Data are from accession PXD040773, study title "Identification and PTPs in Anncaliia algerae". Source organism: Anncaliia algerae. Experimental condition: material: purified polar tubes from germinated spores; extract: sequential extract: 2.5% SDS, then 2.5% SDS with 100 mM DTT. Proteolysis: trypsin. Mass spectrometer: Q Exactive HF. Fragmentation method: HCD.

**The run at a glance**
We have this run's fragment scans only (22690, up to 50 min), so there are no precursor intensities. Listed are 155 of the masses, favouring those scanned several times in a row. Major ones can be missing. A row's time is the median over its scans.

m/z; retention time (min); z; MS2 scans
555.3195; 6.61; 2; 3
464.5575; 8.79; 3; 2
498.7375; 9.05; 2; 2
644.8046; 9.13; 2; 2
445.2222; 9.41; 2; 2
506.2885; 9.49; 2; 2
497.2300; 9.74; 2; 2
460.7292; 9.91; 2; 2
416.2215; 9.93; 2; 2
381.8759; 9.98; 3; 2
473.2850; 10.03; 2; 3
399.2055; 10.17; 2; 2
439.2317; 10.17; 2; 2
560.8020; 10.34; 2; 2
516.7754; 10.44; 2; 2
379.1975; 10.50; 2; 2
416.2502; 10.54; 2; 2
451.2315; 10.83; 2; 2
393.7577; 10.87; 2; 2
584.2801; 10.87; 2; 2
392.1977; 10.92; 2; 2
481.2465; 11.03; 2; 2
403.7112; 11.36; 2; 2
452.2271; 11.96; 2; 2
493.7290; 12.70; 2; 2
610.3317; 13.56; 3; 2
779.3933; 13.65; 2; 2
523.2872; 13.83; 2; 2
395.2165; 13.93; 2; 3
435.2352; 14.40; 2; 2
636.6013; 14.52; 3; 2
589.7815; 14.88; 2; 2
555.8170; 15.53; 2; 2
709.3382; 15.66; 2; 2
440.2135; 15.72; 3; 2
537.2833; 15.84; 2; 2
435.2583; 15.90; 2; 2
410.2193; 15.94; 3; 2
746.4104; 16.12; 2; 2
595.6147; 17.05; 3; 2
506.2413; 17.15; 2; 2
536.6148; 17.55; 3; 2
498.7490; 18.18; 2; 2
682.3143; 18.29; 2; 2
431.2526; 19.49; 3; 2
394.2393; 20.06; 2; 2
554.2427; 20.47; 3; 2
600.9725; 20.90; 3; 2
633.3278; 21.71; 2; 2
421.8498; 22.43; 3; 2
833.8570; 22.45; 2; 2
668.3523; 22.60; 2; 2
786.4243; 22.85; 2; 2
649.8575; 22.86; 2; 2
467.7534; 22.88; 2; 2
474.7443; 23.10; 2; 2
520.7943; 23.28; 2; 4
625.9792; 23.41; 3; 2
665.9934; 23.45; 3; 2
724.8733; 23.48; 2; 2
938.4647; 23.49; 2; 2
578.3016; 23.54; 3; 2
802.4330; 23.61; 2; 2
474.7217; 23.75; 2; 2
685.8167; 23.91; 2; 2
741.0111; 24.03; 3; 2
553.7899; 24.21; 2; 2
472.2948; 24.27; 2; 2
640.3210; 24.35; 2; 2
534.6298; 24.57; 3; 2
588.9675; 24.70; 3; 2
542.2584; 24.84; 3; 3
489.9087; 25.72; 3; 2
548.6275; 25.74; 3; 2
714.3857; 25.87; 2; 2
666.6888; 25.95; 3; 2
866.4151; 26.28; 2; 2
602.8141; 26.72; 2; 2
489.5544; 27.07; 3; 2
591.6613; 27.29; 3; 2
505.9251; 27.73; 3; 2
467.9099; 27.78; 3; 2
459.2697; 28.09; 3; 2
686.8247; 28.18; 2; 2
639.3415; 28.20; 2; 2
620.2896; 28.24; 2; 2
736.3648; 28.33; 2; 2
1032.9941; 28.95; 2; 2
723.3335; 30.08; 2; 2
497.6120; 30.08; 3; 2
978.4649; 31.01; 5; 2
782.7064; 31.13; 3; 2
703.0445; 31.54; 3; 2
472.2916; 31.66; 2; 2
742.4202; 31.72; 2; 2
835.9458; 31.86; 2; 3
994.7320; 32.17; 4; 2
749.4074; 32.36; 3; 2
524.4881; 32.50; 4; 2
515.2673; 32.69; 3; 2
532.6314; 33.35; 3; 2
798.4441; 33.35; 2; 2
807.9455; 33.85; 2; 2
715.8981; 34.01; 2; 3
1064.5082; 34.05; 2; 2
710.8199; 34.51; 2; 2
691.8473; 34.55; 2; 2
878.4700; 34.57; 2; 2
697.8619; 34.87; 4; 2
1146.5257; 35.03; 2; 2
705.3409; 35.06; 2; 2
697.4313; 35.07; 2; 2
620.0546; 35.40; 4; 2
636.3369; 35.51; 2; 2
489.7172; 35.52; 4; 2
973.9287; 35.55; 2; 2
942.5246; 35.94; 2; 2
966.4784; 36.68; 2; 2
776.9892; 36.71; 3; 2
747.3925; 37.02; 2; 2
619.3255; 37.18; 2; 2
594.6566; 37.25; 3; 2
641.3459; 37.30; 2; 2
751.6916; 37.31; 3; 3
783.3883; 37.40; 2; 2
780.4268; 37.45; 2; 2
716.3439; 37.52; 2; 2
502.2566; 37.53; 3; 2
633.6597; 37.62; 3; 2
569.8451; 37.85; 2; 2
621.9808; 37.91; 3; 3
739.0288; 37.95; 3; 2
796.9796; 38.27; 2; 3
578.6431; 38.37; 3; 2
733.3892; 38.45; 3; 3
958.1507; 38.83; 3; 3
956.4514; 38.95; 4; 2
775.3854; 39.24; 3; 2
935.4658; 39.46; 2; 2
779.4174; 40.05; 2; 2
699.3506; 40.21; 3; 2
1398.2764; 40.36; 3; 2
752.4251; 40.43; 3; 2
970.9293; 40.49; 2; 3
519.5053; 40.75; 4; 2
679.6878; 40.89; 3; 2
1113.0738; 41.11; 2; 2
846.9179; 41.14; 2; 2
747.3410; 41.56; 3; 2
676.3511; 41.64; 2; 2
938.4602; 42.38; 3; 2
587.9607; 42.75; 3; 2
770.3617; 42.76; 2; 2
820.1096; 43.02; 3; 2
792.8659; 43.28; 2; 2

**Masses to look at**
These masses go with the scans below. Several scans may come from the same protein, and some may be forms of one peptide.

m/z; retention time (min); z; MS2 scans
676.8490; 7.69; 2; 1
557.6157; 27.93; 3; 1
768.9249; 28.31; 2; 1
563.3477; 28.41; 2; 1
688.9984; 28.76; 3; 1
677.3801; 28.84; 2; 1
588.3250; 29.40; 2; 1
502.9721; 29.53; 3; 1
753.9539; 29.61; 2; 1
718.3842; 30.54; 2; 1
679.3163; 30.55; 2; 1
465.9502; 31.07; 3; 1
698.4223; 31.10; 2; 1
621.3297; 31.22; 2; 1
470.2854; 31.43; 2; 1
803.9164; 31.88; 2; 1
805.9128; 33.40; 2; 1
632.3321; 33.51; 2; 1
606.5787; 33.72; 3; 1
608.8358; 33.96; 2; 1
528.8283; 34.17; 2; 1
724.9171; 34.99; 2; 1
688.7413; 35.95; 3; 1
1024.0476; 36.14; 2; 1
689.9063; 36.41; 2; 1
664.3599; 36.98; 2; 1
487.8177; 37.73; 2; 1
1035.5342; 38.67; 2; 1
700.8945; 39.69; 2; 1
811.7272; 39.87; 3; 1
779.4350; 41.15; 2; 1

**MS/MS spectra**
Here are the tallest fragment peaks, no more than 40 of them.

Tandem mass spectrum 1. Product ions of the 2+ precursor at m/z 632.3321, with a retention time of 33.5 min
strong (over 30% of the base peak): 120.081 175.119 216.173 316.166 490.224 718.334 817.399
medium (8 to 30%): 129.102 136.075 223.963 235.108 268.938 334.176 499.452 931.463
Rank 1: VSFLVLDEADR
Posterior probability: 99%
Alternatives: -
Fragment matches:
mz,ion
120.08,imm F
718.33,y6
817.40,y7
175.12,y1
316.17,b3-H2O
490.22,y4
235.11,int SF
334.18,b3

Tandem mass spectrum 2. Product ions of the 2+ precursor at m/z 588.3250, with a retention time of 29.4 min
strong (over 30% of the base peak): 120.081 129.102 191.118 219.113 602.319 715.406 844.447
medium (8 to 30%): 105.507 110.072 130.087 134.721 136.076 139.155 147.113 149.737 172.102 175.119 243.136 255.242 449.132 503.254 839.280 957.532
Rank 1: FAIELVEQAR
Posterior probability: 99%
Alternatives: -
Fragment matches:
mz,ion
120.08,imm F
844.45,y7
715.41,y6
219.11,b2
602.32,y5
191.12,a2
175.12,y1
503.25,y4
957.53,y8

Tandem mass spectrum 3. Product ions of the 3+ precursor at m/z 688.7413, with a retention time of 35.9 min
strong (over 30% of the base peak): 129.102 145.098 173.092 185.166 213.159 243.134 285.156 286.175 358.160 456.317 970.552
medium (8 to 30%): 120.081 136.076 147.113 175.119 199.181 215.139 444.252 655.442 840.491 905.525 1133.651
Rank 1: TALVNGLAQLIAEDKAPVLK
Posterior probability: 90%
Alternatives: -
Fragment matches:
mz,ion
173.09,b2
185.17,int LV-CO
145.10,a2
286.18,b3
456.32,y4
285.16,int NGL
129.10,y1-H2O
213.16,int LV
970.55,y9
840.49,y16++
147.11,y1
655.44,y6

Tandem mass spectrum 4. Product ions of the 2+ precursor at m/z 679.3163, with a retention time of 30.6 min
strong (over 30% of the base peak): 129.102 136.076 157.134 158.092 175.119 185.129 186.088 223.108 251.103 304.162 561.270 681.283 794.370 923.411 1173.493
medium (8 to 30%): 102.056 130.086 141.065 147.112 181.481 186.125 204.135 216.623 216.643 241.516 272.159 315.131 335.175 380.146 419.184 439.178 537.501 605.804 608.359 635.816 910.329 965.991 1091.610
Rank 1: ALSYELFDDER
Posterior probability: 99%
Alternatives: -
Fragment matches:
mz,ion
157.13,a2
304.16,y2
158.09,y1-NH3
185.13,b2
794.37,y6
1173.49,y9
136.08,imm Y
681.28,y5
223.11,int SY-CO
923.41,y7
175.12,y1
251.10,int SY
272.16,b3
102.06,imm E
380.15,int SYE
419.18,y3

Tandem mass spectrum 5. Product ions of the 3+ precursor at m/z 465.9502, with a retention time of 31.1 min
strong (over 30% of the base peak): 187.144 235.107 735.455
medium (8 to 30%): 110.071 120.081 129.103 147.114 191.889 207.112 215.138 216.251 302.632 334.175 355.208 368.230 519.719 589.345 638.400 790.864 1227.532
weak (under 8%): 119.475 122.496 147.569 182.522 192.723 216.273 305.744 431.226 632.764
Rank 1: TISFVLPGIIHAK
Posterior probability: 90%
Alternatives: -
Fragment matches:
mz,ion
187.14,a2
235.11,int SF
735.46,y7
207.11,int SF-CO
120.08,imm F
215.14,b2
368.23,y7++
334.18,int SFV
638.40,y6
129.10,y1-H2O
355.21,y3
110.07,imm H
589.35,int PGIIHA
147.11,y1
431.23,b4-H2O

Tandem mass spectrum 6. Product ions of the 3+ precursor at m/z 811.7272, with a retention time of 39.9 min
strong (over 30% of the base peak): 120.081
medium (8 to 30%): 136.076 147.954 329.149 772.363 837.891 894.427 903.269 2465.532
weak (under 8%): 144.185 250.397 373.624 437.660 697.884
Rank 1: GIIDHNEAINHNTGGMILGFFY
Posterior probability: 60%
Alternatives: -
Fragment matches:
mz,ion
120.08,imm F
837.89,b16++
772.36,b15++
329.15,y2
894.43,b17++
136.08,imm Y

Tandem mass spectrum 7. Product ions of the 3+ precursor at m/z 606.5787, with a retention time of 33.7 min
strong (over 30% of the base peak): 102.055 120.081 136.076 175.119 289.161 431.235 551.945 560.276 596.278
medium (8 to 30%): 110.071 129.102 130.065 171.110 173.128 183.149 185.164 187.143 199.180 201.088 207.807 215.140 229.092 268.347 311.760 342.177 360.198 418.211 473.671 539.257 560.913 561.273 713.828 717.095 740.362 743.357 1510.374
Rank 1: no peptide assigned

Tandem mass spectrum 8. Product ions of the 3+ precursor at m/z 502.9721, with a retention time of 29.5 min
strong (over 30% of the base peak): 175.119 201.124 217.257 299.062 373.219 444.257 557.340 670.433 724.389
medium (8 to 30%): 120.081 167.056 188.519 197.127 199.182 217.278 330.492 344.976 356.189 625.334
Rank 1: KNDGPIVLILAPTR
Posterior probability: 99%
Alternatives: -
Fragment matches:
mz,ion
557.34,y5
444.26,y4
724.39,b7
373.22,y3
175.12,y1
670.43,y6
625.33,b6
356.19,y3-NH3

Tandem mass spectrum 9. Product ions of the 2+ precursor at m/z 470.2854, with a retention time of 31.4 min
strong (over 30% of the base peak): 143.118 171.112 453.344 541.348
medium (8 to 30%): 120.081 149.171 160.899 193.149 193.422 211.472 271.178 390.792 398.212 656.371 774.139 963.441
Rank 1: GLLDPVIGR
Posterior probability: 90%
Alternatives: -
Fragment matches:
mz,ion
541.35,y5
143.12,a2
171.11,b2
656.37,y6
271.18,y5++

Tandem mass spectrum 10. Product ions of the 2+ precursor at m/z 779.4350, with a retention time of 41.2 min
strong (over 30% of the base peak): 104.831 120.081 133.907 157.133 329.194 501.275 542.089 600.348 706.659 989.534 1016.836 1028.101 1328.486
Rank 1: AILDGVEFLVATPGR
Posterior probability: 90%
Alternatives: -
Fragment matches:
mz,ion
157.13,a2
329.19,y3
600.35,y6
989.53,y9
501.28,y5
120.08,imm F

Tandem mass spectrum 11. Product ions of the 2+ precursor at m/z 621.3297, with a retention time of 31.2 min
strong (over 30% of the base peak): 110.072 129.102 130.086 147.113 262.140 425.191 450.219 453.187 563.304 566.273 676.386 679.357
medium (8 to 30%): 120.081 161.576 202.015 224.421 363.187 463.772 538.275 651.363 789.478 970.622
Rank 1: [Gln->pyro-Glu]-QFGHLILSTDK
Posterior probability: 99%
Alternatives: -
Fragment matches:
mz,ion
453.19,b4
147.11,y1
566.27,b5
425.19,a4
129.10,y1-H2O
110.07,imm H
262.14,y2
450.22,y4
679.36,b6
130.09,y1-NH3
676.39,y6
563.30,y5
538.28,a5
120.08,imm F
363.19,y3
463.77,y8++
651.36,a6
789.48,y7

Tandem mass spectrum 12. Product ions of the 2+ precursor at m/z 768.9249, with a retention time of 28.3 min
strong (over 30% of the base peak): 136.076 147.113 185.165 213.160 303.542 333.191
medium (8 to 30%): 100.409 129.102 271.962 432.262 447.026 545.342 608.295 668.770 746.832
Rank 1: IVTSTNNYVIVWK
Posterior probability: 90%
Alternatives: -
Fragment matches:
mz,ion
185.17,a2
213.16,b2
333.19,y2
147.11,y1
136.08,imm Y
432.26,y3
545.34,y4
129.10,y1-H2O

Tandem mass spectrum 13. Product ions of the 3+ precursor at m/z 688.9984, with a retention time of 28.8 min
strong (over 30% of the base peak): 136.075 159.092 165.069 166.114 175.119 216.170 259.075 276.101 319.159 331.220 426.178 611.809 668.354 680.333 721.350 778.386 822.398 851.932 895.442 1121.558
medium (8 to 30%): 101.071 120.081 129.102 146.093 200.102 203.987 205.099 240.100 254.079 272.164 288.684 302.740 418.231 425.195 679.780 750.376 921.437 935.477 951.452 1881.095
Rank 1: M[Oxidation]QSFGYIGNITYIDDRR
Posterior probability: 90%
Alternatives: -
Fragment matches:
mz,ion
895.44,y15++
851.93,y14++
331.22,y2
175.12,y1
136.08,imm Y
259.08,b2-NH3
611.81,y10++
276.10,b2
166.11,y2++
668.35,y11++
120.08,imm F
921.44,y7-NH3
101.07,imm Q

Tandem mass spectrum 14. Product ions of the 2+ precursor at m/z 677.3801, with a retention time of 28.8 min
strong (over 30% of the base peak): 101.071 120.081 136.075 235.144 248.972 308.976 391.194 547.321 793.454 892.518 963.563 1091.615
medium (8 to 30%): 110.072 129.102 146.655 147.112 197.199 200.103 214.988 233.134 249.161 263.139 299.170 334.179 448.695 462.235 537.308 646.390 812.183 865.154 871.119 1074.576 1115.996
Rank 1: YVQAVFVSAITR
Posterior probability: 99%
Alternatives: -
Fragment matches:
mz,ion
136.08,imm Y
235.14,a2
793.45,y7
892.52,y8
547.32,y5
963.56,y9
101.07,imm Q
120.08,imm F
1091.62,y10
391.19,b3
646.39,y6
462.24,b4
299.17,int VQA
263.14,b2
334.18,int FVS
537.31,y10-H2O++
1074.58,y10-NH3
200.10,int QA

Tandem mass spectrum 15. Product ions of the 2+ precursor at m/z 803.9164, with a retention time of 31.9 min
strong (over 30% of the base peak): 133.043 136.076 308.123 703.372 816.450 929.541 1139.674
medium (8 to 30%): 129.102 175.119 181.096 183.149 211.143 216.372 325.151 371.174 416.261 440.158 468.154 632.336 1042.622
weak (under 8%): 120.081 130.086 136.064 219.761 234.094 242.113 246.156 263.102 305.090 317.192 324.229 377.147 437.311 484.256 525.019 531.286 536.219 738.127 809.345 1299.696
Rank 1: SGYC[Carbamidomethyl]PILIATDVAAR
Posterior probability: 99%
Alternatives: -
Fragment matches:
mz,ion
1139.67,y11
136.08,imm Y
703.37,y7
816.45,y8
133.04,imm C(cam)
308.12,b3
929.54,y9
416.26,y4
371.17,int C[Carbamidomethyl]PI
468.15,b4
183.15,int PI-CO
632.34,y6
211.14,int PI
440.16,a4
1042.62,y10
175.12,y1
317.19,y3
324.23,int PIL
484.26,int C[Carbamidomethyl]PIL
437.31,int PILI
531.29,y5
1299.70,y12
246.16,y2

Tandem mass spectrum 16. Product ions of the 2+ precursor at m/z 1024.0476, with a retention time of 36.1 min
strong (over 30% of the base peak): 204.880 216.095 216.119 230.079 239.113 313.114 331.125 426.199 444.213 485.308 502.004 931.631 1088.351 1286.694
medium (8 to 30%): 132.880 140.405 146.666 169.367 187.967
Rank 1: DNTLVFAC[Carbamidomethyl]VIEATKPQIK
Posterior probability: 90%
Alternatives: -
Fragment matches:
mz,ion
331.13,b3
485.31,y4
444.21,b4
426.20,b4-H2O
313.11,b3-H2O
1286.69,y11
230.08,b2

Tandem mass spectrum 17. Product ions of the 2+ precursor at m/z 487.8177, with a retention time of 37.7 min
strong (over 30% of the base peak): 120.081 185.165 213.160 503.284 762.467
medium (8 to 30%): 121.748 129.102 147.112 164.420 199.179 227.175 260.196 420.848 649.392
Rank 1: VLLIEFLK
Posterior probability: 85%
Alternatives: -
Fragment matches:
mz,ion
185.17,a2
213.16,b2
503.28,int LIEF
762.47,y6
120.08,imm F
260.20,y2
147.11,y1
199.18,int LL-CO
129.10,y1-H2O
649.39,y5
227.18,int LL

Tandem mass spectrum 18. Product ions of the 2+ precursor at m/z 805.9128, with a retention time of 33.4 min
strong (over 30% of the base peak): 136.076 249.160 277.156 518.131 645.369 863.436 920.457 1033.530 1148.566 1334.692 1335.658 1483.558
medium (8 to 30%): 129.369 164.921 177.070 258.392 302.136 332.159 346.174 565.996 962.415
Rank 1: IYSVDIGSMVAGSGVR
Posterior probability: 90%
Alternatives: -
Fragment matches:
mz,ion
920.46,y10
249.16,a2
1148.57,y12
277.16,b2
136.08,imm Y
1334.69,y14
1033.53,y11
863.44,y9
645.37,y7
346.17,b3-H2O

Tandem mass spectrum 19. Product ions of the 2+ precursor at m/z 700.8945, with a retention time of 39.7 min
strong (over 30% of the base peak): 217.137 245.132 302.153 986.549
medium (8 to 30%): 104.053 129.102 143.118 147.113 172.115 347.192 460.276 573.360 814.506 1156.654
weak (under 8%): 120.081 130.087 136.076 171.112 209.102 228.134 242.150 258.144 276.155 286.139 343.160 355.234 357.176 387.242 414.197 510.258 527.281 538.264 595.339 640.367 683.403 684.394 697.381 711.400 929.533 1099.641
Rank 1: MLGLGDLQLLAEK
Posterior probability: 99%
Alternatives: -
Fragment matches:
mz,ion
217.14,a2
302.15,b3
245.13,b2
986.55,y9
1156.65,y11
104.05,imm M
347.19,y3
143.12,int LG-CO
460.28,y4
573.36,y5
814.51,y7
147.11,y1
129.10,y1-H2O
258.14,y2-H2O
276.16,y2
171.11,int LG
929.53,y8
242.15,int LQ
1099.64,y10
130.09,y1-NH3
286.14,int LGD
343.16,int GLGD
355.23,int LQL
684.39,y6-NH3
228.13,int GLG
357.18,int DLQ
683.40,y6-H2O
414.20,int GDLQ

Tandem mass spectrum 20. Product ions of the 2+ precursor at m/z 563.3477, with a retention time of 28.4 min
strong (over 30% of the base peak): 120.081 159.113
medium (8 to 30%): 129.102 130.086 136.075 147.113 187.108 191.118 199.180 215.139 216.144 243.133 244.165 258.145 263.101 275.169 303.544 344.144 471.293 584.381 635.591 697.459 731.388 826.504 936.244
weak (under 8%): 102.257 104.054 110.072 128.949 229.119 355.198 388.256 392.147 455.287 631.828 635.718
Rank 1: SVIEIIVQPK
Posterior probability: 99%
Alternatives: -
Fragment matches:
mz,ion
159.11,a2
244.17,y2
187.11,b2
697.46,y6
129.10,y1-H2O
826.50,y7
147.11,y1
584.38,y5
130.09,y1-NH3
471.29,y4
355.20,y3-NH3
455.29,int VIEI

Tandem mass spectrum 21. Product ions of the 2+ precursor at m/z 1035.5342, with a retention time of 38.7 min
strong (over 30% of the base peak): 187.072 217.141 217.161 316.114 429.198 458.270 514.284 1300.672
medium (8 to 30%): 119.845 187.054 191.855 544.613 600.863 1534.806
Rank 1: GEEILIDPESTISIDPVSR
Posterior probability: 90%
Alternatives: -
Fragment matches:
mz,ion
458.27,y4
316.11,b3
1300.67,y12
187.07,b2
429.20,b4

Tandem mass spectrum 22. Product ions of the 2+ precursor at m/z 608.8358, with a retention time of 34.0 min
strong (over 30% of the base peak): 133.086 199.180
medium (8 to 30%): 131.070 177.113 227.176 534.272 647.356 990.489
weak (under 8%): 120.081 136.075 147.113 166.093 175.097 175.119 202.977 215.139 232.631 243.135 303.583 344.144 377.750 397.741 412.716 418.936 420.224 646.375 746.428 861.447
Rank 1: ILEDVLNC[Carbamidomethyl]IK
Posterior probability: 98%
Alternatives: -
Fragment matches:
mz,ion
199.18,a2
990.49,y8
227.18,b2
647.36,y5
534.27,y4
861.45,y7
147.11,y1
420.22,y3
746.43,y6
344.14,int EDV

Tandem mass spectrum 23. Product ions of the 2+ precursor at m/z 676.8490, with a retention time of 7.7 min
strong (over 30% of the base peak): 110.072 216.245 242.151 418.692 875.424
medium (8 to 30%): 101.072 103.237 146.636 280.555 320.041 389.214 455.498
Rank 1: AVAVHGGVSADNQK
Posterior probability: 60%
Alternatives: -
Fragment matches:
mz,ion
242.15,b3
110.07,imm H
875.42,y9
389.21,y3
101.07,imm Q

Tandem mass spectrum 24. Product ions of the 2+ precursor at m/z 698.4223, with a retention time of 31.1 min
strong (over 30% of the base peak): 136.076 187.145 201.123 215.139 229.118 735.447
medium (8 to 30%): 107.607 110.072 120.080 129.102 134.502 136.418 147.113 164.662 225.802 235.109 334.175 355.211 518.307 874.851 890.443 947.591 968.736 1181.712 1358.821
The same neutral mass as scan 5, at another charge and at about the same time. Recurring here: that scan's b2, y1, y3 and y7.
Rank 1: TISFVLPGIIHAK
Posterior probability: 90%
Alternatives: -
Fragment matches:
mz,ion
187.15,a2
201.12,y2-NH3
735.45,y7
215.14,b2
235.11,int SF
355.21,y3
1181.71,y11
947.59,y9
334.18,int SFV
120.08,imm F
147.11,y1
129.10,y1-H2O
518.31,int PGIIH
110.07,imm H

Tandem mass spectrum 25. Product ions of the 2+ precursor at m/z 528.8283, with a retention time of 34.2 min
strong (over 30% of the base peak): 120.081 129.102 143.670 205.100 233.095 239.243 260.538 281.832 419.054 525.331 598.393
Rank 1: KSIELQLPK as its M+1 isotope
Posterior probability: 60%
Alternatives: -
Fragment matches:
mz,ion
129.10,y1-H2O
598.39,y5

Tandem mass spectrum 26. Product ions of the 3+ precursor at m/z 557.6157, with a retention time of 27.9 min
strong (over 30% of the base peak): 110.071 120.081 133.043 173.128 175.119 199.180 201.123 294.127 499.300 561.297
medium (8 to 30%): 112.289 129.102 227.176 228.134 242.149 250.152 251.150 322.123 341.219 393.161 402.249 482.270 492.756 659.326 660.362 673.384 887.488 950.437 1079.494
Rank 1: LIDLHESGFC[Carbamidomethyl]PLNR
Posterior probability: 99%
Alternatives: -
Fragment matches:
mz,ion
499.30,y4
199.18,a2
133.04,imm C(cam)
110.07,imm H
120.08,imm F
175.12,y1
250.15,y4++
950.44,y8
1079.49,y9
227.18,b2
659.33,y5
251.15,int LH
482.27,y4-NH3
228.13,int LN
402.25,y3

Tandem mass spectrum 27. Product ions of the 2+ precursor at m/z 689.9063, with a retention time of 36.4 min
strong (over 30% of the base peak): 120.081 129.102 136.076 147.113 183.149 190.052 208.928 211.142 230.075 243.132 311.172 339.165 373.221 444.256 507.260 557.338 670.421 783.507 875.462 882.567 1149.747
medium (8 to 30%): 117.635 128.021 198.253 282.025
Compared with scan 8, the neutral mass is about 128.10 Da lighter. Shared peaks include scan 8's y3, y4, y5 and y6.
Rank 1: NDGPIVLILAPTR
Posterior probability: 99%
Alternatives: -
Fragment matches:
mz,ion
783.51,y7
444.26,y4
670.42,y6
882.57,y8
557.34,y5
230.08,b2
373.22,y3
211.14,int PI
1149.75,y11
183.15,int PI-CO

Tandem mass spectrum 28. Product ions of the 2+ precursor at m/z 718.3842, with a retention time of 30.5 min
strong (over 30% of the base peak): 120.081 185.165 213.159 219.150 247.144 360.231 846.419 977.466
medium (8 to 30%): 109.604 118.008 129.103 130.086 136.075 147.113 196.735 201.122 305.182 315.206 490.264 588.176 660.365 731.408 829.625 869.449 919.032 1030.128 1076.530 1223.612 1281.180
Rank 1: VIFVMDAGIGQSAK
Posterior probability: 99%
Alternatives: -
Fragment matches:
mz,ion
213.16,b2
185.17,a2
120.08,imm F
977.47,y10
360.23,b3
219.15,int FV-CO
247.14,int FV
846.42,y9
490.26,y5
660.37,y7
731.41,y8
305.18,y3
129.10,y1-H2O
1223.61,y12
1076.53,y11
130.09,y1-NH3
147.11,y1
201.12,y2-NH3

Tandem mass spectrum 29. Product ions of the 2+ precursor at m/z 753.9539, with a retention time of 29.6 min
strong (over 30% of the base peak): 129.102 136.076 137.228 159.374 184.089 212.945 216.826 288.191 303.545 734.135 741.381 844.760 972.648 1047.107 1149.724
Rank 1: KNDGPIVLILAPTR
Posterior probability: 60%
Alternatives: -
Fragment matches:
mz,ion
1149.72,y11

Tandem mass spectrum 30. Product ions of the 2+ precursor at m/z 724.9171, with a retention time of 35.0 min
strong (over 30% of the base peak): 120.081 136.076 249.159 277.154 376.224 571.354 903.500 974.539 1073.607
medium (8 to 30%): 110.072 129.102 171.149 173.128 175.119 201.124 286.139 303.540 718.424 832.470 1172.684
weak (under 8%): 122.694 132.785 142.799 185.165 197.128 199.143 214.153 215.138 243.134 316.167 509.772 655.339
Rank 1: YLVVAANFPSVLR
Posterior probability: 99%
Alternatives: -
Fragment matches:
mz,ion
277.15,b2
249.16,a2
974.54,y9
136.08,imm Y
903.50,y8
571.35,y5
120.08,imm F
376.22,b3
1073.61,y10
832.47,y7
175.12,y1
718.42,y6
171.15,int VV-CO
1172.68,y11
199.14,int VV

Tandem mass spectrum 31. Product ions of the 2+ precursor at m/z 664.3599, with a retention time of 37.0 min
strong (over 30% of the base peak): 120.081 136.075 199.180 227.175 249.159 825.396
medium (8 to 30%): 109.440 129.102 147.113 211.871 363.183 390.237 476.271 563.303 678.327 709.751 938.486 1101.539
Rank 1: LIYIFDSLSEK
Posterior probability: 99%
Alternatives: -
Fragment matches:
mz,ion
199.18,a2
227.18,b2
825.40,y7
136.08,imm Y
120.08,imm F
147.11,y1
1101.54,y9
129.10,y1-H2O
938.49,y8
563.30,y5
678.33,y6
390.24,b3
476.27,y4
363.18,y3

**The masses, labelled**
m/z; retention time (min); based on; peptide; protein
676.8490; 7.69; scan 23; AVAVHGGVSADNQK (uncertain); RNA helicase (A0A059F0M0), if the peptide is right
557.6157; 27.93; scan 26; LIDLHESGFC[Carbamidomethyl]PLNR; RNA helicase (A0A059F0M0)
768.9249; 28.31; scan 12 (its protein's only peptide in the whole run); IVTSTNNYVIVWK; Vacuolar import/degradation Vid27 C-terminal domain-containing protein (A0A059F5E0) (rests on one peptide)
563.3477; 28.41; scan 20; SVIEIIVQPK; MSP domain-containing protein (A0A059F5Y3)
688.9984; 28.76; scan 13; M[Oxidation]QSFGYIGNITYIDDRR; 40S ribosomal protein S15a (A0A059EYW7)
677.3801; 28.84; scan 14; YVQAVFVSAITR; ATP-dependent chaperone ClpB (A0A059EY66)
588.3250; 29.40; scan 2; FAIELVEQAR; ATP-dependent chaperone ClpB (A0A059EY66)
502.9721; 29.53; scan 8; KNDGPIVLILAPTR; RNA helicase (A0A059F0M0)
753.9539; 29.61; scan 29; KNDGPIVLILAPTR (uncertain); RNA helicase (A0A059F0M0), if the peptide is right
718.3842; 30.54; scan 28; VIFVMDAGIGQSAK; Signal recognition particle 54 kDa protein homolog (A0A059EY24)
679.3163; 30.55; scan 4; ALSYELFDDER; ATP-dependent chaperone ClpB (A0A059EY66)
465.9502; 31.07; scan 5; TISFVLPGIIHAK; RNA helicase (A0A059F0M0)
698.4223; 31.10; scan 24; TISFVLPGIIHAK; RNA helicase (A0A059F0M0)
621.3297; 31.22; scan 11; [Gln->pyro-Glu]-QFGHLILSTDK; 40S ribosomal protein S15a (A0A059EYW7)
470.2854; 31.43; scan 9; GLLDPVIGR; ATP-dependent chaperone ClpB (A0A059EY66)
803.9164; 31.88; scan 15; SGYC[Carbamidomethyl]PILIATDVAAR; RNA helicase (A0A059F0M0)
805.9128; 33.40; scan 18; IYSVDIGSMVAGSGVR; ATP-dependent chaperone ClpB (A0A059EY66)
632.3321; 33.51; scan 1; VSFLVLDEADR; RNA helicase (A0A059F0M0)
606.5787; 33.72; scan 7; unknown; -
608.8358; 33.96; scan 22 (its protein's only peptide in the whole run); ILEDVLNC[Carbamidomethyl]IK; OB domain-containing protein (A0A059F0V5) (rests on one peptide)
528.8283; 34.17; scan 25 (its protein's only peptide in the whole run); KSIELQLPK as its M+1 isotope (uncertain); SEP domain-containing protein (A0A059F4X9), if the peptide is right (rests on one peptide)
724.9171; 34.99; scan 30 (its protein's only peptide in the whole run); YLVVAANFPSVLR; Ribosomal protein eL8/eL30/eS12/Gadd45 domain-containing protein (A0A059F343) (rests on one peptide)
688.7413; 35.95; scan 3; TALVNGLAQLIAEDKAPVLK; ATP-dependent chaperone ClpB (A0A059EY66)
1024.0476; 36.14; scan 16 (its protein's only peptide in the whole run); DNTLVFAC[Carbamidomethyl]VIEATKPQIK; Ribosomal protein L23/L25 N-terminal domain-containing protein (A0A059EWS7) (rests on one peptide)
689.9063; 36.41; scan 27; NDGPIVLILAPTR; RNA helicase (A0A059F0M0)
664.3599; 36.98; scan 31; LIYIFDSLSEK; Signal recognition particle 54 kDa protein homolog (A0A059EY24)
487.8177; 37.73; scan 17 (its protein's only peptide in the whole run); VLLIEFLK; Uncharacterized protein (A0A059F1H1) (rests on one peptide)
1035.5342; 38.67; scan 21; GEEILIDPESTISIDPVSR; MSP domain-containing protein (A0A059F5Y3)
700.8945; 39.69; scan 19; MLGLGDLQLLAEK; Signal recognition particle 54 kDa protein homolog (A0A059EY24)
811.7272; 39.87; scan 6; GIIDHNEAINHNTGGMILGFFY (uncertain); 40S ribosomal protein S15a (A0A059EYW7), if the peptide is right
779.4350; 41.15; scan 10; AILDGVEFLVATPGR; RNA helicase (A0A059F0M0)

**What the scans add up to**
- Scans 1, 5, 8, 10, 15, 24, 26 and 27: 7 peptides of RNA helicase (H312_01872, A0A059F0M0). These scans cover residues 148-160, 167-180, 216-255 and 389-403 of its 492 residues. Scans 23 and 29 may belong here too.
- Scans 2, 3, 4, 9, 14 and 18: 6 peptides of ATP-dependent chaperone ClpB (H312_02736, A0A059EY66). These scans cover residues 148-157, 159-167, 197-216, 220-235, 594-604 and 794-805 of its 844 residues.
- Scans 11 and 13: 2 peptides of 40S ribosomal protein S15a (H312_02656, A0A059EYW7). These scans cover residues 38-54 and 95-105 of its 127 residues. Scan 6 may belong here too.
- Scans 19, 28 and 31: 3 peptides of Signal recognition particle 54 kDa protein homolog (H312_03017, A0A059EY24). These scans cover residues 30-43, 107-119 and 181-191 of its 282 residues.
- Scans 20 and 21: 2 peptides of MSP domain-containing protein (H312_00180, A0A059F5Y3). These scans cover residues 2-20 and 61-70 of its 153 residues.